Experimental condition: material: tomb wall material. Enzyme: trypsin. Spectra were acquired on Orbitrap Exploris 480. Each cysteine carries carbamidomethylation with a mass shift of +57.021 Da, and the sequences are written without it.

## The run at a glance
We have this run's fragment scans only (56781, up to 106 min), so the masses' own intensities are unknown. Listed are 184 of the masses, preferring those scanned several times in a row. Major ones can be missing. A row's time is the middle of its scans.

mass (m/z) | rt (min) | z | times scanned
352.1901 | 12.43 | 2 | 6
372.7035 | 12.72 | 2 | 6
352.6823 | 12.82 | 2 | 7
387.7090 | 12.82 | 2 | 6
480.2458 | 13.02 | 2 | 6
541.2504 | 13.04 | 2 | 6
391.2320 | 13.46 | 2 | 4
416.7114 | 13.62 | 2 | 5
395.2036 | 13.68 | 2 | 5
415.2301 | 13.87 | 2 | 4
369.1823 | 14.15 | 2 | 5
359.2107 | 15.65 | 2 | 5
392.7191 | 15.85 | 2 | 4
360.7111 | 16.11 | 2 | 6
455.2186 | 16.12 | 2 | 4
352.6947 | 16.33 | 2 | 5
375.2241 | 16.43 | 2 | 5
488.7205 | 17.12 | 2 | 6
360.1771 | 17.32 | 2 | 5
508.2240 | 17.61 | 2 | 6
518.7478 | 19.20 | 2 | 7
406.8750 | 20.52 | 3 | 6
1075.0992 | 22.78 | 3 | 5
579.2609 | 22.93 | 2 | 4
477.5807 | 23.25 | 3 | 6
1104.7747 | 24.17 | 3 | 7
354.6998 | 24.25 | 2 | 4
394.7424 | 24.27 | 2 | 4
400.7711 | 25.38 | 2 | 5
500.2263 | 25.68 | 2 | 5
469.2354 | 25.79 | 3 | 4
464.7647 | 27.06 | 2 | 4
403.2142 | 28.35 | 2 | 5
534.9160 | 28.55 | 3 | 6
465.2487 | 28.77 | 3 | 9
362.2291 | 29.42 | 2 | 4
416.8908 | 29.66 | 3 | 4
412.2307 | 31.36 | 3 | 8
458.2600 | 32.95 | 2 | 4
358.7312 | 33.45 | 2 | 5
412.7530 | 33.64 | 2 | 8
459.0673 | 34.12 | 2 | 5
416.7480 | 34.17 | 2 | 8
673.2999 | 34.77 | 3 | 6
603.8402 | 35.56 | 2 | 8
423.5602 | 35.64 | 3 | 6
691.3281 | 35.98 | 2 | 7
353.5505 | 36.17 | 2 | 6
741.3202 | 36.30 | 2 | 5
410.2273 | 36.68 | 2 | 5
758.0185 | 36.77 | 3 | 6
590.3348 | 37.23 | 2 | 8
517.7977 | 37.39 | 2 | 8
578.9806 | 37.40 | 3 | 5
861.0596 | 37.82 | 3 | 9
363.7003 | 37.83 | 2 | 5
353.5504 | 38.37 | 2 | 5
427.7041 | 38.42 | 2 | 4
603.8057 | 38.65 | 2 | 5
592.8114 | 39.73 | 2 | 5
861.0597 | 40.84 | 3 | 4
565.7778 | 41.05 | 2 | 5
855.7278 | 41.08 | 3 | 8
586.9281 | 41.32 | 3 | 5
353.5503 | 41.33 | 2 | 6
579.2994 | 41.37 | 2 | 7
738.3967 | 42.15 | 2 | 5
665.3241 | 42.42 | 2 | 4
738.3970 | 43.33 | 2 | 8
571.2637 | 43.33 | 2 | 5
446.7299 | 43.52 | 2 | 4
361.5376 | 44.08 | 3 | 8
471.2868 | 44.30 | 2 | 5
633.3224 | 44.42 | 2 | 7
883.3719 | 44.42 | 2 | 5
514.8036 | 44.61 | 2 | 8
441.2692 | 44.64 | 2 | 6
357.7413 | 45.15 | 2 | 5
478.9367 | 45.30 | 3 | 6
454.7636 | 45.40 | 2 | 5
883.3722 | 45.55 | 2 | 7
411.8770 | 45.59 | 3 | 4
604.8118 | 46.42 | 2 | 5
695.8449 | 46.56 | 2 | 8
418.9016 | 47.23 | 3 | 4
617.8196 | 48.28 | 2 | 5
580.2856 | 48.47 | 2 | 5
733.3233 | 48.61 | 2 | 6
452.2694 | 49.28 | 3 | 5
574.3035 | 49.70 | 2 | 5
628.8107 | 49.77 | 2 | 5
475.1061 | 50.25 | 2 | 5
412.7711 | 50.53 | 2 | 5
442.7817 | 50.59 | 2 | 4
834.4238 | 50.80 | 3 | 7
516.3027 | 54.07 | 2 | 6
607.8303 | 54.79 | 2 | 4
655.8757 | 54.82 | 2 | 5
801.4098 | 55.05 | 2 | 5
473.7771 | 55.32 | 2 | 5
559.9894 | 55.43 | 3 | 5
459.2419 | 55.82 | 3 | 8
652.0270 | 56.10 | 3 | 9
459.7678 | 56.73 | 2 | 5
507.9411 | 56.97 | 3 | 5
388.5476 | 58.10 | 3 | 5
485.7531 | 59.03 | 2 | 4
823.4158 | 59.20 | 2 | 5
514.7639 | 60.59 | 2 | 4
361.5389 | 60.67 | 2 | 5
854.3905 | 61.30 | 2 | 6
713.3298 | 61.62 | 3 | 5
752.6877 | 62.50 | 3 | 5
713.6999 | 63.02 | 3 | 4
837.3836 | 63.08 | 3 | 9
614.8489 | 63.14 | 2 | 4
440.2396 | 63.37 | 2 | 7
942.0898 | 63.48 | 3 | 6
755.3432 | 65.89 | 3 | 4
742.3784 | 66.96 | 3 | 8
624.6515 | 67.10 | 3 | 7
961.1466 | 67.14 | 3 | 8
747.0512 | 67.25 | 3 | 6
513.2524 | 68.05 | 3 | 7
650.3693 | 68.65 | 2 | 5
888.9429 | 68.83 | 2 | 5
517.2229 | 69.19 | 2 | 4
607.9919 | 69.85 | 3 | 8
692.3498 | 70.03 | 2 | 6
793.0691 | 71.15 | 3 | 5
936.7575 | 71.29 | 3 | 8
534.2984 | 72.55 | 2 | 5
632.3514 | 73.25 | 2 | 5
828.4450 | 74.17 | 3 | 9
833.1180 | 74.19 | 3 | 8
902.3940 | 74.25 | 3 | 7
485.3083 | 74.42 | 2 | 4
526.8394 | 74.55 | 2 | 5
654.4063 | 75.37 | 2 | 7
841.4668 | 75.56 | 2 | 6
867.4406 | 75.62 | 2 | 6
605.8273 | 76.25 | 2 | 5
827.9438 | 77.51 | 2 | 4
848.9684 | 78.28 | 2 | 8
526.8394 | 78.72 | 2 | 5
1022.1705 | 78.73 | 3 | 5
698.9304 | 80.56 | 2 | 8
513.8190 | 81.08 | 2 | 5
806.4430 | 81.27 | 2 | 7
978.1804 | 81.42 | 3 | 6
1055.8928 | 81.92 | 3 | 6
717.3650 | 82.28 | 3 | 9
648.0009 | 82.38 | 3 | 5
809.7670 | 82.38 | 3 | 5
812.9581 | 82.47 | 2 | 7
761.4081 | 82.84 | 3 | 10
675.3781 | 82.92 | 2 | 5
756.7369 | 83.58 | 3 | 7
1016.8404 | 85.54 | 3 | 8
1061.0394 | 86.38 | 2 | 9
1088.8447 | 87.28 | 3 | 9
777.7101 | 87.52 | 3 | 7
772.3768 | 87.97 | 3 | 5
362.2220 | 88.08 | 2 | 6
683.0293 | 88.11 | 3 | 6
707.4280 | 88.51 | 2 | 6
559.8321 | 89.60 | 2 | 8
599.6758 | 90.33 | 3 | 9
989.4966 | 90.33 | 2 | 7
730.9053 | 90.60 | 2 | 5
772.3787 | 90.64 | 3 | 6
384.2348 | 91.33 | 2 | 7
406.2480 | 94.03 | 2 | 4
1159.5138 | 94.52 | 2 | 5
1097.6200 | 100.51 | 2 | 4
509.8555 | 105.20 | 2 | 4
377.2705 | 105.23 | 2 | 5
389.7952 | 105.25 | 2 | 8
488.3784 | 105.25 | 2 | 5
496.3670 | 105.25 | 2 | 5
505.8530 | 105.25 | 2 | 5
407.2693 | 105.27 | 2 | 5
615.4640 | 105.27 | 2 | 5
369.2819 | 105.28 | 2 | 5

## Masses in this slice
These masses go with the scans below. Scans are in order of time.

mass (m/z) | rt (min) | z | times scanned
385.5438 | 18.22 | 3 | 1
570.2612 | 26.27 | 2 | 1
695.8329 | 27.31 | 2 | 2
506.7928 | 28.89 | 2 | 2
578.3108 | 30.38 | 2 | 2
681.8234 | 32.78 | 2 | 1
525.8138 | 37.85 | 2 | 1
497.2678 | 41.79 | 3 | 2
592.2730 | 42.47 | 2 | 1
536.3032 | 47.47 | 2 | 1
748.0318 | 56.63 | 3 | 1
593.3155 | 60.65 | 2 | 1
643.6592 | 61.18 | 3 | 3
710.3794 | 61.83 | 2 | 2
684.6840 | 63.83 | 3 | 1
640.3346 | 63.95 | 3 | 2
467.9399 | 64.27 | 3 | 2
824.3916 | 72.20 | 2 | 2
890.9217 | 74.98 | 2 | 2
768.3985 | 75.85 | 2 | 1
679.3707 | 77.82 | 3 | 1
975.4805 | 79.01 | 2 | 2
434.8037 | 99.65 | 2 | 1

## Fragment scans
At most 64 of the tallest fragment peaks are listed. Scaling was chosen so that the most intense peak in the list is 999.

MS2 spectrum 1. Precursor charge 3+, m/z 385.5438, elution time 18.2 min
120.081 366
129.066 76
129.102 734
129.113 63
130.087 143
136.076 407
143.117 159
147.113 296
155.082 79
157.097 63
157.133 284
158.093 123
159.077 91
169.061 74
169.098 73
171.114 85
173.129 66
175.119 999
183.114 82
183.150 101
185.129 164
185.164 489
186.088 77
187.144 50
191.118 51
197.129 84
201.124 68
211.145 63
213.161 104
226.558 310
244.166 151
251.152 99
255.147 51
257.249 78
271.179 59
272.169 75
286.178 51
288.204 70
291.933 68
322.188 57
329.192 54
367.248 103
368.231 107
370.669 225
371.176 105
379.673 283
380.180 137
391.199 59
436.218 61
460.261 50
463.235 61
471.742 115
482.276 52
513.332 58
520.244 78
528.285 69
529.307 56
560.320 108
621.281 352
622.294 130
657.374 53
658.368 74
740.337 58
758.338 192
Assignment: VIALHTESER, 0.99
Matched peaks:
120.081 366 n/a
129.066 76 n/a
129.102 734 n/a
129.113 63 Imm-R
130.087 143 n/a
136.076 407 n/a
143.117 159 n/a
147.113 296 n/a
155.082 79 n/a
157.097 63 n/a
157.133 284 n/a
158.093 123 y_1-NH3+
159.077 91 n/a
169.061 74 n/a
169.098 73 n/a
171.114 85 n/a
173.129 66 n/a
175.119 999 y_1+
183.114 82 n/a
183.150 101 n/a
185.129 164 n/a
185.164 489 a_2+
186.088 77 n/a
187.144 50 n/a
191.118 51 n/a
197.129 84 n/a
201.124 68 n/a
211.145 63 n/a
213.161 104 b_2+
226.558 310 n/a
244.166 151 n/a
251.152 99 n/a
255.147 51 n/a
257.249 78 n/a
271.179 59 n/a
272.169 75 n/a
286.178 51 n/a
288.204 70 n/a
291.933 68 n/a
322.188 57 internal ALH
329.192 54 n/a
367.248 103 n/a
368.231 107 n/a
370.669 225 y_6-H2O++
371.176 105 n/a
379.673 283 y_6++
380.180 137 n/a
391.199 59 y_3+
436.218 61 y_7++
460.261 50 n/a
463.235 61 n/a
471.742 115 y_8++
482.276 52 n/a
513.332 58 n/a
520.244 78 y_4+
528.285 69 y_9++
529.307 56 n/a
560.320 108 n/a
621.281 352 y_5+
622.294 130 n/a
657.374 53 n/a
658.368 74 n/a
740.337 58 y_6-H2O+
758.338 192 y_6+

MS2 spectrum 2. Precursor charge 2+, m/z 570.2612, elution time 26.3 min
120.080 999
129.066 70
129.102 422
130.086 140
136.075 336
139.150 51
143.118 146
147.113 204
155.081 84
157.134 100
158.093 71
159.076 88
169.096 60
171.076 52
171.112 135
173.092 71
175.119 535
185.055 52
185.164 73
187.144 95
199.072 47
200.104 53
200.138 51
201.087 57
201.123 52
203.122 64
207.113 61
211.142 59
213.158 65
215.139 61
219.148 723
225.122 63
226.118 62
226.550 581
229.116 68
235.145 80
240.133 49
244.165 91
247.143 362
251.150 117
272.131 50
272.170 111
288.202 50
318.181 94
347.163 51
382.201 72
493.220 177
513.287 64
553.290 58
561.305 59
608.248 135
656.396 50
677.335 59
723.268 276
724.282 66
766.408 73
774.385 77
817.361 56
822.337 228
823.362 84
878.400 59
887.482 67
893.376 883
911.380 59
Assignment: FVAVDDCGTR, 0.99
Matched peaks:
120.080 999 Imm-F
129.066 70 n/a
129.102 422 n/a
130.086 140 n/a
136.075 336 n/a
139.150 51 n/a
143.118 146 internal VA-CO
147.113 204 n/a
155.081 84 n/a
157.134 100 n/a
158.093 71 y_1-NH3+
159.076 88 internal GT
169.096 60 n/a
171.076 52 n/a
171.112 135 internal VA
173.092 71 n/a
175.119 535 y_1+
185.055 52 n/a
185.164 73 n/a
187.144 95 n/a
199.072 47 n/a
200.104 53 n/a
200.138 51 n/a
201.087 57 n/a
201.123 52 n/a
203.122 64 n/a
207.113 61 n/a
211.142 59 n/a
213.158 65 n/a
215.139 61 n/a
219.148 723 a_2+
225.122 63 n/a
226.118 62 n/a
226.550 581 n/a
229.116 68 n/a
235.145 80 n/a
240.133 49 n/a
244.165 91 n/a
247.143 362 b_2+
251.150 117 n/a
272.131 50 n/a
272.170 111 n/a
288.202 50 n/a
318.181 94 b_3+
347.163 51 n/a
382.201 72 n/a
493.220 177 y_4+
513.287 64 n/a
553.290 58 n/a
561.305 59 n/a
608.248 135 y_5+
656.396 50 n/a
677.335 59 n/a
723.268 276 y_6+
724.282 66 n/a
766.408 73 n/a
774.385 77 n/a
817.361 56 n/a
822.337 228 y_7+
823.362 84 n/a
878.400 59 n/a
887.482 67 n/a
893.376 883 y_8+
911.380 59 n/a

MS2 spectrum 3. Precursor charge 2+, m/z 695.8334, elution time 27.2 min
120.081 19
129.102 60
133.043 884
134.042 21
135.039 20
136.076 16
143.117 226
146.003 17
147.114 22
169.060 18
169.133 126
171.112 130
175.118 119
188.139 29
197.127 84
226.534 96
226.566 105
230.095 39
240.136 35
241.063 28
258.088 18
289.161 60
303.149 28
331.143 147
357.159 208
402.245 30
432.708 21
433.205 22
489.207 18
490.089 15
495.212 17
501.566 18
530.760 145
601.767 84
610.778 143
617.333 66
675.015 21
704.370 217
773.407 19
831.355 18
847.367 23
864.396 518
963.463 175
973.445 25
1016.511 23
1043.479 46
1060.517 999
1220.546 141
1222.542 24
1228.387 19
Assignment: AVCPVCSTNLNR, 0.99
Matched peaks:
120.081 19 n/a
129.102 60 n/a
133.043 884 Imm-C(cam)
134.042 21 n/a
135.039 20 n/a
136.076 16 n/a
143.117 226 a_2+
146.003 17 n/a
147.114 22 n/a
169.060 18 n/a
169.133 126 internal PV-CO
171.112 130 b_2+
175.118 119 y_1+
188.139 29 n/a
197.127 84 internal PV
226.534 96 n/a
226.566 105 n/a
230.095 39 internal CP-CO
240.136 35 n/a
241.063 28 n/a
258.088 18 internal CP
289.161 60 y_2+
303.149 28 a_3+
331.143 147 b_3+
357.159 208 internal VCP
402.245 30 y_3+
432.708 21 n/a
433.205 22 n/a
489.207 18 n/a
490.089 15 n/a
495.212 17 n/a
501.566 18 n/a
530.760 145 y_9++
601.767 84 y_10-H2O++
610.778 143 y_10++
617.333 66 y_5+
675.015 21 n/a
704.370 217 y_6+
773.407 19 n/a
831.355 18 n/a
847.367 23 y_7-NH3+
864.396 518 y_7+
963.463 175 y_8+
973.445 25 n/a
1016.511 23 n/a
1043.479 46 n/a
1060.517 999 y_9+
1220.546 141 y_10+
1222.542 24 n/a
1228.387 19 n/a

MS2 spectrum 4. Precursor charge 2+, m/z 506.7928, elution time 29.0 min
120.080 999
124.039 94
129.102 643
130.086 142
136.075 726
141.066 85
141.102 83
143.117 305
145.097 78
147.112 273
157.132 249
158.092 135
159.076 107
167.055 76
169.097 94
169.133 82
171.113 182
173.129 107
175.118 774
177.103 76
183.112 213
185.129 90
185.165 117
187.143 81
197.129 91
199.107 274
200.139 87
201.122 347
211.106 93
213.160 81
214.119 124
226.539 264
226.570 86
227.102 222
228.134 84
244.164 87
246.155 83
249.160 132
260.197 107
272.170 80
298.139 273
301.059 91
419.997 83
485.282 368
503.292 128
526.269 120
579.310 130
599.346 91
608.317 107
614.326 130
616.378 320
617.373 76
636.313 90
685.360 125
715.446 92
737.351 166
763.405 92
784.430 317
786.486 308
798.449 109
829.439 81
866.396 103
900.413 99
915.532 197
Assignment: PEAVIVSAAR, 0.99
Matched peaks:
120.080 999 n/a
124.039 94 n/a
129.102 643 n/a
130.086 142 n/a
136.075 726 n/a
141.066 85 n/a
141.102 83 n/a
143.117 305 n/a
145.097 78 n/a
147.112 273 n/a
157.132 249 n/a
158.092 135 y_1-NH3+
159.076 107 n/a
167.055 76 n/a
169.097 94 n/a
169.133 82 n/a
171.113 182 n/a
173.129 107 n/a
175.118 774 y_1+
177.103 76 n/a
183.112 213 n/a
185.129 90 n/a
185.165 117 n/a
187.143 81 n/a
197.129 91 n/a
199.107 274 a_2+
200.139 87 n/a
201.122 347 n/a
211.106 93 n/a
213.160 81 n/a
214.119 124 n/a
226.539 264 n/a
226.570 86 n/a
227.102 222 b_2+
228.134 84 n/a
244.164 87 n/a
246.155 83 y_2+
249.160 132 n/a
260.197 107 n/a
272.170 80 n/a
298.139 273 b_3+
301.059 91 n/a
419.997 83 n/a
485.282 368 y_5-H2O+
503.292 128 y_5+
526.269 120 n/a
579.310 130 n/a
599.346 91 y_6-NH3+
608.317 107 n/a
614.326 130 n/a
616.378 320 y_6+
617.373 76 n/a
636.313 90 n/a
685.360 125 n/a
715.446 92 y_7+
737.351 166 n/a
763.405 92 n/a
784.430 317 n/a
786.486 308 y_8+
798.449 109 n/a
829.439 81 n/a
866.396 103 n/a
900.413 99 n/a
915.532 197 y_9+

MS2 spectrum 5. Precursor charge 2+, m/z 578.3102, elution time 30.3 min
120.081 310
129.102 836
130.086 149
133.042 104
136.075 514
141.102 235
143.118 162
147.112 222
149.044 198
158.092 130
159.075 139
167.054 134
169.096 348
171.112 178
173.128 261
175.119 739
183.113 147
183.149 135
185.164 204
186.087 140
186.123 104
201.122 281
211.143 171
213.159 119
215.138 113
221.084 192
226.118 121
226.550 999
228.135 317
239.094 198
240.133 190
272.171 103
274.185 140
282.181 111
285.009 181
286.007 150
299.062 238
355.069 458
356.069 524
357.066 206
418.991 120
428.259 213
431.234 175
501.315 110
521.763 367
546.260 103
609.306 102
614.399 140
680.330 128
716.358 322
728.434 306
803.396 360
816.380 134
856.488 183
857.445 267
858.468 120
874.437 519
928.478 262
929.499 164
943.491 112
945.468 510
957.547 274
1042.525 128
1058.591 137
Assignment: LNAGGDTVPGVR, 0.85
Matched peaks:
120.081 310 n/a
129.102 836 n/a
130.086 149 n/a
133.042 104 n/a
136.075 514 n/a
141.102 235 n/a
143.118 162 n/a
147.112 222 n/a
149.044 198 n/a
158.092 130 y_1-NH3+
159.075 139 n/a
167.054 134 n/a
169.096 348 n/a
171.112 178 n/a
173.128 261 n/a
175.119 739 y_1+
183.113 147 n/a
183.149 135 n/a
185.164 204 n/a
186.087 140 n/a
186.123 104 n/a
201.122 281 n/a
211.143 171 n/a
213.159 119 n/a
215.138 113 n/a
221.084 192 n/a
226.118 121 n/a
226.550 999 n/a
228.135 317 b_2+
239.094 198 n/a
240.133 190 n/a
272.171 103 n/a
274.185 140 y_2+
282.181 111 n/a
285.009 181 n/a
286.007 150 n/a
299.062 238 n/a
355.069 458 n/a
356.069 524 n/a
357.066 206 n/a
418.991 120 n/a
428.259 213 y_4+
431.234 175 n/a
501.315 110 n/a
521.763 367 y_11++
546.260 103 n/a
609.306 102 n/a
614.399 140 n/a
680.330 128 n/a
716.358 322 n/a
728.434 306 n/a
803.396 360 n/a
816.380 134 n/a
856.488 183 n/a
857.445 267 y_9+
858.468 120 n/a
874.437 519 n/a
928.478 262 y_10+
929.499 164 n/a
943.491 112 n/a
945.468 510 n/a
957.547 274 n/a
1042.525 128 y_11+
1058.591 137 n/a

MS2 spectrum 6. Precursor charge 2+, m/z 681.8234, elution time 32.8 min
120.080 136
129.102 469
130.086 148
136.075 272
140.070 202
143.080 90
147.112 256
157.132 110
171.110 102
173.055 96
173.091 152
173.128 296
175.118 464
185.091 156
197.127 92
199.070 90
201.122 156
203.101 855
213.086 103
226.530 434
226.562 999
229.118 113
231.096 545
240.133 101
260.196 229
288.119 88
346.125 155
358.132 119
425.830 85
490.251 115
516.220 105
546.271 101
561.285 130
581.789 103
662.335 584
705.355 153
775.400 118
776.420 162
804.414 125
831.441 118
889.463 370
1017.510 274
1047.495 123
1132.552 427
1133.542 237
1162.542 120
Assignment: TEDGANITADDIK, 0.99
Matched peaks:
120.080 136 n/a
129.102 469 y_1-H2O+
130.086 148 y_1-NH3+
136.075 272 n/a
140.070 202 n/a
143.080 90 n/a
147.112 256 y_1+
157.132 110 n/a
171.110 102 n/a
173.055 96 internal DG
173.091 152 internal TA
173.128 296 n/a
175.118 464 n/a
185.091 156 n/a
197.127 92 n/a
199.070 90 n/a
201.122 156 internal DI-CO
203.101 855 a_2+
213.086 103 b_2-H2O+
226.530 434 n/a
226.562 999 n/a
229.118 113 internal DI
231.096 545 b_2+
240.133 101 n/a
260.196 229 y_2+
288.119 88 internal TAD
346.125 155 b_3+
358.132 119 internal DGAN
425.830 85 n/a
490.251 115 y_4+
516.220 105 n/a
546.271 101 n/a
561.285 130 y_5+
581.789 103 n/a
662.335 584 y_6+
705.355 153 n/a
775.400 118 n/a
776.420 162 n/a
804.414 125 n/a
831.441 118 n/a
889.463 370 y_8+
1017.510 274 y_10+
1047.495 123 n/a
1132.552 427 y_11+
1133.542 237 n/a
1162.542 120 n/a

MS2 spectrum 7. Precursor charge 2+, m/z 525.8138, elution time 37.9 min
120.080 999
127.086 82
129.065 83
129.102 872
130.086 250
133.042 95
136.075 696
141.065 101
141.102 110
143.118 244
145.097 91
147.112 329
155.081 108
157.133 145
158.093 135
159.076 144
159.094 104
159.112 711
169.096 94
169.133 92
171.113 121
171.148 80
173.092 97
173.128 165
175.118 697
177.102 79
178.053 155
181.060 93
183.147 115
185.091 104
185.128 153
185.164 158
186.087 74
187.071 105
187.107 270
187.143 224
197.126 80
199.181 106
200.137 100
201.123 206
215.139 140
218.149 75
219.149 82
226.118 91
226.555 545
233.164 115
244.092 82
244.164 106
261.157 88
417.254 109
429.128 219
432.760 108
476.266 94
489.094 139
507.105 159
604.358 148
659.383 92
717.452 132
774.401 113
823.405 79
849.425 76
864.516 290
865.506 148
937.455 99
Assignment: SVFLKDITK, 0.85
Matched peaks:
120.080 999 Imm-F
127.086 82 n/a
129.065 83 n/a
129.102 872 y_1-H2O+
130.086 250 y_1-NH3+
133.042 95 n/a
136.075 696 n/a
141.065 101 n/a
141.102 110 n/a
143.118 244 n/a
145.097 91 n/a
147.112 329 y_1+
155.081 108 n/a
157.133 145 n/a
158.093 135 n/a
159.076 144 n/a
159.094 104 n/a
159.112 711 a_2+
169.096 94 b_2-H2O+
169.133 92 n/a
171.113 121 n/a
171.148 80 n/a
173.092 97 n/a
173.128 165 n/a
175.118 697 n/a
177.102 79 n/a
178.053 155 n/a
181.060 93 n/a
183.147 115 n/a
185.091 104 n/a
185.128 153 n/a
185.164 158 n/a
186.087 74 n/a
187.071 105 n/a
187.107 270 b_2+
187.143 224 n/a
197.126 80 n/a
199.181 106 n/a
200.137 100 n/a
201.123 206 n/a
215.139 140 n/a
218.149 75 n/a
219.149 82 n/a
226.118 91 n/a
226.555 545 n/a
233.164 115 n/a
244.092 82 n/a
244.164 106 n/a
261.157 88 n/a
417.254 109 n/a
429.128 219 n/a
432.760 108 y_7++
476.266 94 y_4+
489.094 139 n/a
507.105 159 n/a
604.358 148 y_5+
659.383 92 n/a
717.452 132 y_6+
774.401 113 n/a
823.405 79 n/a
849.425 76 n/a
864.516 290 y_7+
865.506 148 n/a
937.455 99 n/a

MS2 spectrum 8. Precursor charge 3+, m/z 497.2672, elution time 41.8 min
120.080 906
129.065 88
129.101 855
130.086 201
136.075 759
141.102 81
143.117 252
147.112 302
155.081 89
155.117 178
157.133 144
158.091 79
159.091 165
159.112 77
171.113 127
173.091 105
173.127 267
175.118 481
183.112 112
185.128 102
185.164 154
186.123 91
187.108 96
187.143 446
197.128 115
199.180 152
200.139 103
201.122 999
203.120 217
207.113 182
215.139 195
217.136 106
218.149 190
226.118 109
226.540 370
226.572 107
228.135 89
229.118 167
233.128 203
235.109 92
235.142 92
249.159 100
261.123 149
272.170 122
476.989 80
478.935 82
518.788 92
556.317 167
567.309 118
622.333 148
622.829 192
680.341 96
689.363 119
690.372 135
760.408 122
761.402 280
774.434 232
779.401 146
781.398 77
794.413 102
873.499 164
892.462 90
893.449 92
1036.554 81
Assignment: DLQPYVGKEIEAK, 0.50 or DLQPYVGKELEAK, 0.50
I/L variants: identical fragment masses.
Matched peaks under the best match:
120.080 906 n/a
129.065 88 n/a
129.101 855 y_1-H2O+
130.086 201 y_1-NH3+
136.075 759 Imm-Y
141.102 81 n/a
143.117 252 n/a
147.112 302 y_1+
155.081 89 n/a
155.117 178 n/a
157.133 144 n/a
158.091 79 n/a
159.091 165 n/a
159.112 77 n/a
171.113 127 n/a
173.091 105 n/a
173.127 267 n/a
175.118 481 n/a
183.112 112 n/a
185.128 102 n/a
185.164 154 n/a
186.123 91 n/a
187.108 96 n/a
187.143 446 n/a
197.128 115 n/a
199.180 152 n/a
200.139 103 y_2-H2O+
201.122 999 a_2+
203.120 217 n/a
207.113 182 n/a
215.139 195 n/a
217.136 106 n/a
218.149 190 y_2+
226.118 109 n/a
226.540 370 n/a
226.572 107 n/a
228.135 89 n/a
229.118 167 b_2+
233.128 203 n/a
235.109 92 n/a
235.142 92 n/a
249.159 100 n/a
261.123 149 n/a
272.170 122 n/a
476.989 80 n/a
478.935 82 n/a
518.788 92 y_9++
556.317 167 n/a
567.309 118 y_10++
622.333 148 y_11-H2O++
622.829 192 y_11-NH3++
680.341 96 n/a
689.363 119 n/a
690.372 135 n/a
760.408 122 n/a
761.402 280 n/a
774.434 232 y_7+
779.401 146 n/a
781.398 77 n/a
794.413 102 n/a
873.499 164 y_8+
892.462 90 n/a
893.449 92 n/a
1036.554 81 y_9+

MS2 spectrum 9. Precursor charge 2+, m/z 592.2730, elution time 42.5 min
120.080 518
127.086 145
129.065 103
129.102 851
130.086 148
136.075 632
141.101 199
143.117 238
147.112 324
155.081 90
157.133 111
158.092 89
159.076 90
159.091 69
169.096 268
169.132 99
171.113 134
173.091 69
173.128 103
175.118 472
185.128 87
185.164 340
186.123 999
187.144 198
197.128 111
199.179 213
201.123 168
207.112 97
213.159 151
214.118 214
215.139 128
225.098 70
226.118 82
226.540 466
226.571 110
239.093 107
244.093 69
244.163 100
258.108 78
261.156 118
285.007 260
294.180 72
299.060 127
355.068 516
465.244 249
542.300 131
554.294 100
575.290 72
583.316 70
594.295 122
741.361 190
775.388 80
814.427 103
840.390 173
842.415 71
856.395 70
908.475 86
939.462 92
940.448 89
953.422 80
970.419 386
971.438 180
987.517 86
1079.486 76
Assignment: NVNDFEGFNK, 0.99
Matched peaks:
120.080 518 Imm-F
127.086 145 n/a
129.065 103 n/a
129.102 851 y_1-H2O+
130.086 148 y_1-NH3+
136.075 632 n/a
141.101 199 n/a
143.117 238 n/a
147.112 324 y_1+
155.081 90 n/a
157.133 111 n/a
158.092 89 n/a
159.076 90 n/a
159.091 69 n/a
169.096 268 n/a
169.132 99 n/a
171.113 134 n/a
173.091 69 n/a
173.128 103 n/a
175.118 472 n/a
185.128 87 n/a
185.164 340 n/a
186.123 999 a_2+
187.144 198 n/a
197.128 111 n/a
199.179 213 n/a
201.123 168 n/a
207.112 97 n/a
213.159 151 n/a
214.118 214 b_2+
215.139 128 n/a
225.098 70 n/a
226.118 82 n/a
226.540 466 n/a
226.571 110 n/a
239.093 107 n/a
244.093 69 n/a
244.163 100 n/a
258.108 78 n/a
261.156 118 y_2+
285.007 260 n/a
294.180 72 n/a
299.060 127 n/a
355.068 516 n/a
465.244 249 y_4+
542.300 131 n/a
554.294 100 n/a
575.290 72 n/a
583.316 70 n/a
594.295 122 y_5+
741.361 190 y_6+
775.388 80 n/a
814.427 103 n/a
840.390 173 n/a
842.415 71 n/a
856.395 70 y_7+
908.475 86 n/a
939.462 92 n/a
940.448 89 n/a
953.422 80 n/a
970.419 386 y_8+
971.438 180 n/a
987.517 86 n/a
1079.486 76 n/a

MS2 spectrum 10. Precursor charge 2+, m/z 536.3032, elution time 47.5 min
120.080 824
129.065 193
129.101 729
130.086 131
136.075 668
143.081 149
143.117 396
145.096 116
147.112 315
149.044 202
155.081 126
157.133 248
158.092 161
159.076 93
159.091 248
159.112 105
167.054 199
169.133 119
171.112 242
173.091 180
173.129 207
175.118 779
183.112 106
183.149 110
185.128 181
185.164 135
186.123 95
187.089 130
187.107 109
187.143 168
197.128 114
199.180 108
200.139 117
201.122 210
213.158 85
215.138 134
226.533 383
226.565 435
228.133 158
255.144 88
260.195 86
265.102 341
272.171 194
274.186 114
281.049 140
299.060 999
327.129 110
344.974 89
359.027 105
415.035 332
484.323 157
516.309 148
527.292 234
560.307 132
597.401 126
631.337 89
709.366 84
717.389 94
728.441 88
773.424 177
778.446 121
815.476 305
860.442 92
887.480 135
Assignment: QQSMILVPR, 0.99
Matched peaks:
120.080 824 n/a
129.065 193 n/a
129.101 729 n/a
130.086 131 n/a
136.075 668 n/a
143.081 149 n/a
143.117 396 n/a
145.096 116 n/a
147.112 315 n/a
149.044 202 n/a
155.081 126 n/a
157.133 248 n/a
158.092 161 y_1-NH3+
159.076 93 n/a
159.091 248 n/a
159.112 105 n/a
167.054 199 n/a
169.133 119 n/a
171.112 242 n/a
173.091 180 n/a
173.129 207 n/a
175.118 779 y_1+
183.112 106 n/a
183.149 110 n/a
185.128 181 n/a
185.164 135 n/a
186.123 95 n/a
187.089 130 n/a
187.107 109 n/a
187.143 168 n/a
197.128 114 n/a
199.180 108 n/a
200.139 117 n/a
201.122 210 n/a
213.158 85 n/a
215.138 134 n/a
226.533 383 n/a
226.565 435 n/a
228.133 158 n/a
255.144 88 y_2-NH3+
260.195 86 n/a
265.102 341 n/a
272.171 194 y_2+
274.186 114 n/a
281.049 140 n/a
299.060 999 n/a
327.129 110 b_3-NH3+
344.974 89 n/a
359.027 105 n/a
415.035 332 n/a
484.323 157 y_4+
516.309 148 n/a
527.292 234 prec-H2O++
560.307 132 n/a
597.401 126 y_5+
631.337 89 n/a
709.366 84 n/a
717.389 94 n/a
728.441 88 y_6+
773.424 177 n/a
778.446 121 n/a
815.476 305 y_7+
860.442 92 n/a
887.480 135 n/a

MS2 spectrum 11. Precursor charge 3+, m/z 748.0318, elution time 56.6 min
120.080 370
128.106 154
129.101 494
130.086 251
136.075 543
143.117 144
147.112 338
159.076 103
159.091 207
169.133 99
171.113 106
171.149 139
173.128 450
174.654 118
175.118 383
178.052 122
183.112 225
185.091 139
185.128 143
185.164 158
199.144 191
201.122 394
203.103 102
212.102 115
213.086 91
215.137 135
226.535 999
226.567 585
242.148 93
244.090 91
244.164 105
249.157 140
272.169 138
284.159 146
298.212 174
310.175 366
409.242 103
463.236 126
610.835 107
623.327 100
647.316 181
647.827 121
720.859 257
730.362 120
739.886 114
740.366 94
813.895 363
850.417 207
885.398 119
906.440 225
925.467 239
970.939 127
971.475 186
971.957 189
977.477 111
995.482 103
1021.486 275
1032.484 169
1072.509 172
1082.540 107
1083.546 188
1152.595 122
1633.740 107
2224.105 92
Assignment: VTTENAWFAARPSGTEDVYK, 0.90
Matched peaks:
120.080 370 Imm-F
128.106 154 n/a
129.101 494 y_1-H2O+
130.086 251 y_1-NH3+
136.075 543 Imm-Y
143.117 144 n/a
147.112 338 y_1+
159.076 103 n/a
159.091 207 Imm-W
169.133 99 n/a
171.113 106 n/a
171.149 139 n/a
173.128 450 a_2+
174.654 118 n/a
175.118 383 n/a
178.052 122 n/a
183.112 225 b_2-H2O+
185.091 139 n/a
185.128 143 n/a
185.164 158 n/a
199.144 191 n/a
201.122 394 b_2+
203.103 102 n/a
212.102 115 n/a
213.086 91 n/a
215.137 135 n/a
226.535 999 n/a
226.567 585 n/a
242.148 93 n/a
244.090 91 n/a
244.164 105 n/a
249.157 140 n/a
272.169 138 n/a
284.159 146 b_3-H2O+
298.212 174 n/a
310.175 366 y_2+
409.242 103 y_3+
463.236 126 n/a
610.835 107 n/a
623.327 100 n/a
647.316 181 y_12++
647.827 121 n/a
720.859 257 y_13++
730.362 120 n/a
739.886 114 n/a
740.366 94 n/a
813.895 363 y_14++
850.417 207 n/a
885.398 119 n/a
906.440 225 y_16++
925.467 239 n/a
970.939 127 n/a
971.475 186 n/a
971.957 189 n/a
977.477 111 n/a
995.482 103 y_9+
1021.486 275 y_18++
1032.484 169 n/a
1072.509 172 n/a
1082.540 107 n/a
1083.546 188 n/a
1152.595 122 n/a
1633.740 107 n/a
2224.105 92 n/a

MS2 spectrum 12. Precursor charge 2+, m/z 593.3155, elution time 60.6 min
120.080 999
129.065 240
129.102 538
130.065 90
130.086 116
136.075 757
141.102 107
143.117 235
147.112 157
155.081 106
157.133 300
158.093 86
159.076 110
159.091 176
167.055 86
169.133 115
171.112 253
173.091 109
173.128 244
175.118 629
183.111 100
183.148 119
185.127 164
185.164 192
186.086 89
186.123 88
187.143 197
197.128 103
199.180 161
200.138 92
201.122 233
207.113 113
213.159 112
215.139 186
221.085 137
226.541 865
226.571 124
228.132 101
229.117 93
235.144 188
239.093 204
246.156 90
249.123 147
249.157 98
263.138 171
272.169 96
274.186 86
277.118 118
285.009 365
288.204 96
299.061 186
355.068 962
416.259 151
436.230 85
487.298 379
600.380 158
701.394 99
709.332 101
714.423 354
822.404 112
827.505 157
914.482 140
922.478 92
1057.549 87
Assignment: GADDLNIAGLAR, 0.99
Matched peaks:
120.080 999 n/a
129.065 240 b_2+
129.102 538 n/a
130.065 90 n/a
130.086 116 n/a
136.075 757 n/a
141.102 107 n/a
143.117 235 n/a
147.112 157 n/a
155.081 106 n/a
157.133 300 n/a
158.093 86 y_1-NH3+
159.076 110 n/a
159.091 176 n/a
167.055 86 n/a
169.133 115 n/a
171.112 253 n/a
173.091 109 n/a
173.128 244 n/a
175.118 629 y_1+
183.111 100 n/a
183.148 119 n/a
185.127 164 n/a
185.164 192 n/a
186.086 89 n/a
186.123 88 n/a
187.143 197 n/a
197.128 103 n/a
199.180 161 n/a
200.138 92 n/a
201.122 233 n/a
207.113 113 n/a
213.159 112 n/a
215.139 186 n/a
221.085 137 n/a
226.541 865 n/a
226.571 124 n/a
228.132 101 n/a
229.117 93 n/a
235.144 188 n/a
239.093 204 n/a
246.156 90 y_2+
249.123 147 n/a
249.157 98 n/a
263.138 171 n/a
272.169 96 n/a
274.186 86 n/a
277.118 118 n/a
285.009 365 n/a
288.204 96 n/a
299.061 186 n/a
355.068 962 n/a
416.259 151 y_4+
436.230 85 n/a
487.298 379 y_5+
600.380 158 y_6+
701.394 99 n/a
709.332 101 n/a
714.423 354 y_7+
822.404 112 n/a
827.505 157 y_8+
914.482 140 n/a
922.478 92 n/a
1057.549 87 y_10+

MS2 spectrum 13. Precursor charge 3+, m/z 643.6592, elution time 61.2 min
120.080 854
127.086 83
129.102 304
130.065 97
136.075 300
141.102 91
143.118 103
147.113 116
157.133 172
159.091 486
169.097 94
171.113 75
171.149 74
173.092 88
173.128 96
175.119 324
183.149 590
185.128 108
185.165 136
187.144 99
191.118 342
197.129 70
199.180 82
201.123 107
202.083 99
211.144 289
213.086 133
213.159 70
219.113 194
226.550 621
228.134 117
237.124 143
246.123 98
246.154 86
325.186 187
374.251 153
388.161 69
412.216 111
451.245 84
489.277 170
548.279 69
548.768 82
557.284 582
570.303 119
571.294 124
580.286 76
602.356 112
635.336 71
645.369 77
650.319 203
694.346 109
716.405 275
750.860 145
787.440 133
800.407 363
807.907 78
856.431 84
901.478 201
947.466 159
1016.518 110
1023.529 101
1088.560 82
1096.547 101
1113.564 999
Assignment: FAPLNSWPDNANLDKAR, 0.99
Matched peaks:
120.080 854 Imm-F
127.086 83 n/a
129.102 304 n/a
130.065 97 n/a
136.075 300 n/a
141.102 91 internal AP-CO
143.118 103 n/a
147.113 116 n/a
157.133 172 n/a
159.091 486 Imm-W
169.097 94 internal AP
171.113 75 n/a
171.149 74 n/a
173.092 88 n/a
173.128 96 n/a
175.119 324 y_1+
183.149 590 internal PL-CO
185.128 108 n/a
185.165 136 n/a
187.144 99 n/a
191.118 342 a_2+
197.129 70 n/a
199.180 82 n/a
201.123 107 n/a
202.083 99 internal NS
211.144 289 internal PL
213.086 133 internal PD
213.159 70 n/a
219.113 194 b_2+
226.550 621 n/a
228.134 117 internal LN
237.124 143 n/a
246.123 98 n/a
246.154 86 y_2+
325.186 187 internal PLN
374.251 153 y_3+
388.161 69 internal NSW
412.216 111 internal PLNS
451.245 84 y_8++
489.277 170 y_4+
548.279 69 y_10-H2O++
548.768 82 y_10-NH3++
557.284 582 y_10++
570.303 119 n/a
571.294 124 n/a
580.286 76 n/a
602.356 112 y_5+
635.336 71 n/a
645.369 77 n/a
650.319 203 y_11++
694.346 109 n/a
716.405 275 y_6+
750.860 145 y_13++
787.440 133 y_7+
800.407 363 n/a
807.907 78 n/a
856.431 84 n/a
901.478 201 y_8+
947.466 159 n/a
1016.518 110 y_9+
1023.529 101 n/a
1088.560 82 n/a
1096.547 101 y_10-NH3+
1113.564 999 y_10+

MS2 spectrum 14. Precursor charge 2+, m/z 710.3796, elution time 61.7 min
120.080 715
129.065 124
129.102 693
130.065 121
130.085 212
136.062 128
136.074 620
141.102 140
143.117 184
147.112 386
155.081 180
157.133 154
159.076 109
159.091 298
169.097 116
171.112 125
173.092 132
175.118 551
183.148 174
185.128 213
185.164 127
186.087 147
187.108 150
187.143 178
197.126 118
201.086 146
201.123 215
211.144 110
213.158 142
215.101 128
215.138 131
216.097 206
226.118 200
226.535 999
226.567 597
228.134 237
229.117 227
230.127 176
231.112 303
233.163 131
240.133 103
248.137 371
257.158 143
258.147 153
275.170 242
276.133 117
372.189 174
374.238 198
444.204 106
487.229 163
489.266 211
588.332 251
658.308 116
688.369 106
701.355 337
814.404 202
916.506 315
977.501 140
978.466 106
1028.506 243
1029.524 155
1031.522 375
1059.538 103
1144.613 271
Assignment: QFLDSQIVDVQK, 0.99
Matched peaks:
120.080 715 Imm-F
129.065 124 n/a
129.102 693 y_1-H2O+
130.065 121 n/a
130.085 212 y_1-NH3+
136.062 128 n/a
136.074 620 n/a
141.102 140 n/a
143.117 184 n/a
147.112 386 y_1+
155.081 180 n/a
157.133 154 n/a
159.076 109 n/a
159.091 298 n/a
169.097 116 n/a
171.112 125 n/a
173.092 132 n/a
175.118 551 n/a
183.148 174 n/a
185.128 213 n/a
185.164 127 n/a
186.087 147 n/a
187.108 150 n/a
187.143 178 n/a
197.126 118 n/a
201.086 146 n/a
201.123 215 n/a
211.144 110 n/a
213.158 142 n/a
215.101 128 n/a
215.138 131 n/a
216.097 206 n/a
226.118 200 n/a
226.535 999 n/a
226.567 597 n/a
228.134 237 n/a
229.117 227 n/a
230.127 176 n/a
231.112 303 n/a
233.163 131 n/a
240.133 103 n/a
248.137 371 a_2+
257.158 143 y_2-H2O+
258.147 153 y_2-NH3+
275.170 242 y_2+
276.133 117 b_2+
372.189 174 b_3-NH3+
374.238 198 y_3+
444.204 106 internal LDSQ
487.229 163 n/a
489.266 211 y_4+
588.332 251 y_5+
658.308 116 n/a
688.369 106 n/a
701.355 337 n/a
814.404 202 b_7-H2O+
916.506 315 y_8+
977.501 140 n/a
978.466 106 n/a
1028.506 243 b_9-H2O+
1029.524 155 n/a
1031.522 375 y_9+
1059.538 103 n/a
1144.613 271 y_10+

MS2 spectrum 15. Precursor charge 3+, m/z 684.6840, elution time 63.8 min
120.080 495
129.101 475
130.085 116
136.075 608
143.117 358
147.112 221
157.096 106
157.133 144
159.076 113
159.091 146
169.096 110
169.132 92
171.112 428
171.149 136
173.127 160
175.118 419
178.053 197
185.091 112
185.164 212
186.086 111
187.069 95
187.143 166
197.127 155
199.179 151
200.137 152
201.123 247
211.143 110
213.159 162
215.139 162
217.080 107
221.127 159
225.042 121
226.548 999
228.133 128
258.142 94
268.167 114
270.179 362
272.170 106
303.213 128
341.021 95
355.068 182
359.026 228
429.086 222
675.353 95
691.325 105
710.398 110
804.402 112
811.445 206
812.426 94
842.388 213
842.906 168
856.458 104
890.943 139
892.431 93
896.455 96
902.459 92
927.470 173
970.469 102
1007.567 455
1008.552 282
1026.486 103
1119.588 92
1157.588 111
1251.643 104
Assignment: not identified

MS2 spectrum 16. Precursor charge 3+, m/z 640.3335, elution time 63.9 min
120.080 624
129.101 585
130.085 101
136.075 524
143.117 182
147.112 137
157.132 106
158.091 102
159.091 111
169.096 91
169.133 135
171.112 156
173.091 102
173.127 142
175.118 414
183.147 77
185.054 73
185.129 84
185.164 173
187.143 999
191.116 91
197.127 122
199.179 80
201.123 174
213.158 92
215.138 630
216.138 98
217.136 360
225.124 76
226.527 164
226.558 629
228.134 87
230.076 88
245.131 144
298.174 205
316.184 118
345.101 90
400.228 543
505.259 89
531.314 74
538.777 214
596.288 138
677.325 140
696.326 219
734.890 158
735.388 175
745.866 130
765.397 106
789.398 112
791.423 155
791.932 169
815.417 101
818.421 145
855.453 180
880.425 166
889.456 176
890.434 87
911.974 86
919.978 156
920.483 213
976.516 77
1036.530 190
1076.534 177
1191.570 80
Assignment: TLTIVAEDPVDHLDPQR, 0.99
Matched peaks:
120.080 624 n/a
129.101 585 n/a
130.085 101 n/a
136.075 524 n/a
143.117 182 n/a
147.112 137 n/a
157.132 106 n/a
158.091 102 y_1-NH3+
159.091 111 n/a
169.096 91 n/a
169.133 135 n/a
171.112 156 n/a
173.091 102 n/a
173.127 142 n/a
175.118 414 y_1+
183.147 77 n/a
185.054 73 n/a
185.129 84 n/a
185.164 173 n/a
187.143 999 a_2+
191.116 91 n/a
197.127 122 b_2-H2O+
199.179 80 n/a
201.123 174 n/a
213.158 92 n/a
215.138 630 b_2+
216.138 98 n/a
217.136 360 n/a
225.124 76 n/a
226.527 164 n/a
226.558 629 n/a
228.134 87 n/a
230.076 88 n/a
245.131 144 n/a
298.174 205 b_3-H2O+
316.184 118 b_3+
345.101 90 n/a
400.228 543 y_3+
505.259 89 n/a
531.314 74 n/a
538.777 214 y_9++
596.288 138 y_10++
677.325 140 internal PVDHLD
696.326 219 y_12++
734.890 158 n/a
735.388 175 n/a
745.866 130 y_13++
765.397 106 y_6+
789.398 112 n/a
791.423 155 n/a
791.932 169 n/a
815.417 101 n/a
818.421 145 n/a
855.453 180 n/a
880.425 166 y_7+
889.456 176 n/a
890.434 87 n/a
911.974 86 n/a
919.978 156 n/a
920.483 213 n/a
976.516 77 n/a
1036.530 190 n/a
1076.534 177 y_9+
1191.570 80 y_10+

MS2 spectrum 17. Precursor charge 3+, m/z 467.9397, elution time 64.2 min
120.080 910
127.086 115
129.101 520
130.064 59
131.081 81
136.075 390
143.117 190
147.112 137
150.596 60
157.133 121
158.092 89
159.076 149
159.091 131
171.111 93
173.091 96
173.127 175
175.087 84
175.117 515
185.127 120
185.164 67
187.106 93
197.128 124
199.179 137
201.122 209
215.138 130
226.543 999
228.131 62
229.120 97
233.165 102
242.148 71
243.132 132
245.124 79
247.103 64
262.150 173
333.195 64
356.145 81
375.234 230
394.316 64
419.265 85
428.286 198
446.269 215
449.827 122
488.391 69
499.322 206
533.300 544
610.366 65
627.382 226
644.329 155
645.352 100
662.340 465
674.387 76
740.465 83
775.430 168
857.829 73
Assignment: KVSLAQLESALSR, 0.99
Matched peaks:
120.080 910 n/a
127.086 115 n/a
129.101 520 n/a
130.064 59 n/a
131.081 81 n/a
136.075 390 n/a
143.117 190 n/a
147.112 137 n/a
150.596 60 n/a
157.133 121 n/a
158.092 89 y_1-NH3+
159.076 149 n/a
159.091 131 n/a
171.111 93 n/a
173.091 96 n/a
173.127 175 n/a
175.087 84 n/a
175.117 515 y_1+
185.127 120 n/a
185.164 67 n/a
187.106 93 n/a
197.128 124 n/a
199.179 137 n/a
201.122 209 n/a
215.138 130 n/a
226.543 999 n/a
228.131 62 n/a
229.120 97 n/a
233.165 102 n/a
242.148 71 n/a
243.132 132 n/a
245.124 79 y_2-NH3+
247.103 64 n/a
262.150 173 y_2+
333.195 64 n/a
356.145 81 n/a
375.234 230 y_3+
394.316 64 n/a
419.265 85 n/a
428.286 198 b_4+
446.269 215 y_4+
449.827 122 n/a
488.391 69 n/a
499.322 206 b_5+
533.300 544 y_5+
610.366 65 n/a
627.382 226 b_6+
644.329 155 y_6-H2O+
645.352 100 n/a
662.340 465 y_6+
674.387 76 n/a
740.465 83 b_7+
775.430 168 y_7+
857.829 73 n/a

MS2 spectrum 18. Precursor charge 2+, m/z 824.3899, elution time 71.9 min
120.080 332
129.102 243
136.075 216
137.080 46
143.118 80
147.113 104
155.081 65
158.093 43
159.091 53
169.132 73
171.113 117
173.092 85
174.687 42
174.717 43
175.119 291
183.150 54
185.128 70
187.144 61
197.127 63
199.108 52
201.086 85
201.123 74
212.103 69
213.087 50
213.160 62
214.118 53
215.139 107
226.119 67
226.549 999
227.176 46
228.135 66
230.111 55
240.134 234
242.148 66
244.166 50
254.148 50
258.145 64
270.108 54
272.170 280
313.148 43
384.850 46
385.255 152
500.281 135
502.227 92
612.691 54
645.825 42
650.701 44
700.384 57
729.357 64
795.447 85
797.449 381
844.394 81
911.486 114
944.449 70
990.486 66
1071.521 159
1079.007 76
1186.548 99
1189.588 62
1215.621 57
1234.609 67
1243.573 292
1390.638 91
Assignment: GSLFGDCNPTVDIPR, 0.99
Matched peaks:
120.080 332 Imm-F
129.102 243 n/a
136.075 216 n/a
137.080 46 n/a
143.118 80 n/a
147.113 104 n/a
155.081 65 n/a
158.093 43 y_1-NH3+
159.091 53 n/a
169.132 73 n/a
171.113 117 n/a
173.092 85 n/a
174.687 42 n/a
174.717 43 n/a
175.119 291 y_1+
183.150 54 n/a
185.128 70 n/a
187.144 61 n/a
197.127 63 n/a
199.108 52 n/a
201.086 85 n/a
201.123 74 n/a
212.103 69 n/a
213.087 50 n/a
213.160 62 n/a
214.118 53 n/a
215.139 107 n/a
226.119 67 n/a
226.549 999 n/a
227.176 46 n/a
228.135 66 n/a
230.111 55 n/a
240.134 234 b_3-H2O+
242.148 66 n/a
244.166 50 n/a
254.148 50 n/a
258.145 64 b_3+
270.108 54 n/a
272.170 280 y_2+
313.148 43 internal NPT
384.850 46 n/a
385.255 152 y_3+
500.281 135 y_4+
502.227 92 n/a
612.691 54 n/a
645.825 42 n/a
650.701 44 n/a
700.384 57 n/a
729.357 64 n/a
795.447 85 n/a
797.449 381 y_7+
844.394 81 n/a
911.486 114 y_8+
944.449 70 n/a
990.486 66 n/a
1071.521 159 y_9+
1079.007 76 n/a
1186.548 99 y_10+
1189.588 62 n/a
1215.621 57 n/a
1234.609 67 n/a
1243.573 292 y_11+
1390.638 91 y_12+

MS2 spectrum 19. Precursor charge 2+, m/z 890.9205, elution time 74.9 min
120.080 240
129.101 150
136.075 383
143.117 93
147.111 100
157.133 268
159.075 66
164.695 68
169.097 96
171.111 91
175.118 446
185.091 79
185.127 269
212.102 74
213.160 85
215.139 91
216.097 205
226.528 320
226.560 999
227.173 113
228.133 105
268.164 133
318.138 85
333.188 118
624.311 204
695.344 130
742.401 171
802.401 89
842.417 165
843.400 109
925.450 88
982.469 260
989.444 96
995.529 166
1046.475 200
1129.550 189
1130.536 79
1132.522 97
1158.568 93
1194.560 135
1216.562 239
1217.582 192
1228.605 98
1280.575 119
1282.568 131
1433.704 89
Assignment: ALTNTSFGM[Oxidation]FASGFGTR, 0.99
Matched peaks:
120.080 240 Imm-F
129.101 150 n/a
136.075 383 n/a
143.117 93 n/a
147.111 100 n/a
157.133 268 a_2+
159.075 66 n/a
164.695 68 n/a
169.097 96 n/a
171.111 91 n/a
175.118 446 y_1+
185.091 79 n/a
185.127 269 b_2+
212.102 74 n/a
213.160 85 n/a
215.139 91 n/a
216.097 205 internal ASG
226.528 320 n/a
226.560 999 n/a
227.173 113 n/a
228.133 105 n/a
268.164 133 b_3-H2O+
318.138 85 n/a
333.188 118 y_3+
624.311 204 y_6+
695.344 130 y_7+
742.401 171 n/a
802.401 89 n/a
842.417 165 y_8+
843.400 109 n/a
925.450 88 y_9-CH4SO+
982.469 260 y_10-CH4SO+
989.444 96 y_9+
995.529 166 n/a
1046.475 200 y_10+
1129.550 189 y_11-CH4SO+
1130.536 79 n/a
1132.522 97 n/a
1158.568 93 n/a
1194.560 135 n/a
1216.562 239 n/a
1217.582 192 n/a
1228.605 98 n/a
1280.575 119 y_12+
1282.568 131 n/a
1433.704 89 n/a

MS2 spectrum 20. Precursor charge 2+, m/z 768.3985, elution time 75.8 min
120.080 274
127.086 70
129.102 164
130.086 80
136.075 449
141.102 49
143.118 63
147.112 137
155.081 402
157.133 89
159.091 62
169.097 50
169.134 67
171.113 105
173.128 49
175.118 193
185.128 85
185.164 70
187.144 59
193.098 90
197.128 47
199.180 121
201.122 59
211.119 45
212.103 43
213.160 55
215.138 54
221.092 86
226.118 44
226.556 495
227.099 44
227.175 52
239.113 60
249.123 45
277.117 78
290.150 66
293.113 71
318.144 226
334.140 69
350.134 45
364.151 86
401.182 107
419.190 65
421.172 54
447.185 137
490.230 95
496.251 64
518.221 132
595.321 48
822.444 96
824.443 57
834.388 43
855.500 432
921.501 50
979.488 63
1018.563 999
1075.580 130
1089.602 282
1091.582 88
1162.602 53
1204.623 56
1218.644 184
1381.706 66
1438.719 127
Assignment: PGYEAPVNLVYSAR, 0.99
Matched peaks:
120.080 274 n/a
127.086 70 a_2+
129.102 164 n/a
130.086 80 n/a
136.075 449 Imm-Y
141.102 49 internal AP-CO
143.118 63 n/a
147.112 137 n/a
155.081 402 b_2+
157.133 89 n/a
159.091 62 n/a
169.097 50 internal AP
169.134 67 internal PV-CO
171.113 105 n/a
173.128 49 n/a
175.118 193 y_1+
185.128 85 n/a
185.164 70 internal LV-CO
187.144 59 n/a
193.098 90 internal GY-CO
197.128 47 internal PV
199.180 121 n/a
201.122 59 n/a
211.119 45 n/a
212.103 43 n/a
213.160 55 internal LV
215.138 54 n/a
221.092 86 internal GY
226.118 44 n/a
226.556 495 n/a
227.099 44 n/a
227.175 52 n/a
239.113 60 n/a
249.123 45 n/a
277.117 78 n/a
290.150 66 a_3+
293.113 71 internal YE
318.144 226 b_3+
334.140 69 n/a
350.134 45 internal GYE
364.151 86 internal YEA
401.182 107 n/a
419.190 65 a_4+
421.172 54 internal GYEA
447.185 137 b_4+
490.230 95 a_5+
496.251 64 y_4+
518.221 132 b_5+
595.321 48 y_5+
822.444 96 y_7+
824.443 57 n/a
834.388 43 n/a
855.500 432 n/a
921.501 50 n/a
979.488 63 n/a
1018.563 999 y_9+
1075.580 130 n/a
1089.602 282 y_10+
1091.582 88 n/a
1162.602 53 n/a
1204.623 56 n/a
1218.644 184 y_11+
1381.706 66 y_12+
1438.719 127 y_13+

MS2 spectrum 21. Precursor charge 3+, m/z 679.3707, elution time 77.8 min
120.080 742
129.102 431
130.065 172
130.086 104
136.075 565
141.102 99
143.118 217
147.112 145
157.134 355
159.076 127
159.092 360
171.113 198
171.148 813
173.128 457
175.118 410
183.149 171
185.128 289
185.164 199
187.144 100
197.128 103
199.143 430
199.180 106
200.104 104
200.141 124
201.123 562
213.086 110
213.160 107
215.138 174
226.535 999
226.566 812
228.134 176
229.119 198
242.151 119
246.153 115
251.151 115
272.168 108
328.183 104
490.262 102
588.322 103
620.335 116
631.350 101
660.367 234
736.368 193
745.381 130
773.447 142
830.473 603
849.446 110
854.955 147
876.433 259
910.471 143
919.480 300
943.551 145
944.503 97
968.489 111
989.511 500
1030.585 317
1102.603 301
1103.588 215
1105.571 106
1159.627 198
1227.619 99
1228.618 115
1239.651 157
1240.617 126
Assignment: VVEELGGLHILMNNAGITR, 0.99
Matched peaks:
120.080 742 n/a
129.102 431 n/a
130.065 172 n/a
130.086 104 n/a
136.075 565 n/a
141.102 99 n/a
143.118 217 n/a
147.112 145 n/a
157.134 355 n/a
159.076 127 n/a
159.092 360 n/a
171.113 198 n/a
171.148 813 a_2+
173.128 457 n/a
175.118 410 y_1+
183.149 171 n/a
185.128 289 n/a
185.164 199 n/a
187.144 100 n/a
197.128 103 n/a
199.143 430 b_2+
199.180 106 n/a
200.104 104 n/a
200.141 124 n/a
201.123 562 n/a
213.086 110 n/a
213.160 107 n/a
215.138 174 n/a
226.535 999 n/a
226.566 812 n/a
228.134 176 internal LGG
229.119 198 n/a
242.151 119 internal AGI
246.153 115 n/a
251.151 115 n/a
272.168 108 n/a
328.183 104 b_3+
490.262 102 n/a
588.322 103 n/a
620.335 116 y_11++
631.350 101 y_6+
660.367 234 n/a
736.368 193 n/a
745.381 130 y_7+
773.447 142 n/a
830.473 603 n/a
849.446 110 n/a
854.955 147 y_16++
876.433 259 y_8+
910.471 143 y_17-H2O++
919.480 300 y_17++
943.551 145 n/a
944.503 97 n/a
968.489 111 n/a
989.511 500 y_9+
1030.585 317 n/a
1102.603 301 y_10+
1103.588 215 n/a
1105.571 106 n/a
1159.627 198 n/a
1227.619 99 n/a
1228.618 115 n/a
1239.651 157 y_11+
1240.617 126 n/a

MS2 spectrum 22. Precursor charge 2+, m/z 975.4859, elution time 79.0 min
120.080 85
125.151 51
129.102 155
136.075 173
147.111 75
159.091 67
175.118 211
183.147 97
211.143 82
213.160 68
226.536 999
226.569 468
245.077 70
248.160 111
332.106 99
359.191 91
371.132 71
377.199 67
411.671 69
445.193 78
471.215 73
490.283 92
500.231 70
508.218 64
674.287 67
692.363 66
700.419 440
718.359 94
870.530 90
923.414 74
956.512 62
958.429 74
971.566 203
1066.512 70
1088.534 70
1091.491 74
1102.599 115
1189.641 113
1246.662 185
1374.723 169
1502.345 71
Assignment: LSDEMGAGSMTGLPIIETK, 0.99
Matched peaks:
120.080 85 n/a
125.151 51 n/a
129.102 155 y_1-H2O+
136.075 173 n/a
147.111 75 y_1+
159.091 67 n/a
175.118 211 n/a
183.147 97 n/a
211.143 82 n/a
213.160 68 n/a
226.536 999 n/a
226.569 468 n/a
245.077 70 n/a
248.160 111 y_2+
332.106 99 internal SDE
359.191 91 y_3-H2O+
371.132 71 n/a
377.199 67 y_3+
411.671 69 n/a
445.193 78 b_4+
471.215 73 n/a
490.283 92 y_4+
500.231 70 n/a
508.218 64 n/a
674.287 67 n/a
692.363 66 n/a
700.419 440 y_6+
718.359 94 n/a
870.530 90 y_8+
923.414 74 n/a
956.512 62 n/a
958.429 74 n/a
971.566 203 y_9+
1066.512 70 n/a
1088.534 70 n/a
1091.491 74 n/a
1102.599 115 y_10+
1189.641 113 y_11+
1246.662 185 y_12+
1374.723 169 y_14+
1502.345 71 n/a

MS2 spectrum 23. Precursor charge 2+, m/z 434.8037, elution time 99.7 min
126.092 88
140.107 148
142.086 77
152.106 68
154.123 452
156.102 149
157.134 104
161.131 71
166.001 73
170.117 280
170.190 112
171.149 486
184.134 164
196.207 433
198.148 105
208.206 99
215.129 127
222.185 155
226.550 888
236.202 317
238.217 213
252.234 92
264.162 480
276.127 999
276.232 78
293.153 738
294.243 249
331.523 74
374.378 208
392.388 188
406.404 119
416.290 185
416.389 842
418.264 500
Assignment: [Acetyl]-ILAIIKR, 0.10 or [Acetyl]-LIALIKR, 0.10 or [Acetyl]-LLALLKR, 0.10 or [Acetyl]-LIALLKR, 0.10
I/L variants: identical fragment masses.
Matched peaks under the best match:
126.092 88 n/a
140.107 148 n/a
142.086 77 n/a
152.106 68 n/a
154.123 452 n/a
156.102 149 b_1+
157.134 104 n/a
161.131 71 n/a
166.001 73 n/a
170.117 280 n/a
170.190 112 n/a
171.149 486 n/a
184.134 164 n/a
196.207 433 n/a
198.148 105 n/a
208.206 99 n/a
215.129 127 n/a
222.185 155 n/a
226.550 888 n/a
236.202 317 n/a
238.217 213 n/a
252.234 92 n/a
264.162 480 n/a
276.127 999 n/a
276.232 78 n/a
293.153 738 n/a
294.243 249 n/a
331.523 74 n/a
374.378 208 n/a
392.388 188 n/a
406.404 119 n/a
416.290 185 y_3+
416.389 842 n/a
418.264 500 n/a

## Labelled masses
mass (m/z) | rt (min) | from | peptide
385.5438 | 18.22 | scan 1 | VIALHTESER
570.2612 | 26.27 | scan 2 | FVAVDDCGTR
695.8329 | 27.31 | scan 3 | AVCPVCSTNLNR
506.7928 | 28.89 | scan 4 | PEAVIVSAAR
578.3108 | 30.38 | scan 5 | LNAGGDTVPGVR
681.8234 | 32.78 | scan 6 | TEDGANITADDIK
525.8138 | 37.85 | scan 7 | SVFLKDITK
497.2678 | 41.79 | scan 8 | DLQPYVGKEIEAK (I or L uncertain)
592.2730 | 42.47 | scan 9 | NVNDFEGFNK
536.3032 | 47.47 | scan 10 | QQSMILVPR
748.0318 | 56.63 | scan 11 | VTTENAWFAARPSGTEDVYK
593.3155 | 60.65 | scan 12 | GADDLNIAGLAR
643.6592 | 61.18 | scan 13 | FAPLNSWPDNANLDKAR
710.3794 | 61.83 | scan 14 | QFLDSQIVDVQK
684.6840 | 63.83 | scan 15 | unknown
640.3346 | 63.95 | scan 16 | TLTIVAEDPVDHLDPQR
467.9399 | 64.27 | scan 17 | KVSLAQLESALSR
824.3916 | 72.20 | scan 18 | GSLFGDCNPTVDIPR
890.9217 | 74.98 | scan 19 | ALTNTSFGM[Oxidation]FASGFGTR
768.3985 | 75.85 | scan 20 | PGYEAPVNLVYSAR
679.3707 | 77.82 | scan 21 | VVEELGGLHILMNNAGITR
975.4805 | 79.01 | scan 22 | LSDEMGAGSMTGLPIIETK
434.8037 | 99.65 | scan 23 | [Acetyl]-ILAIIKR (only a guess)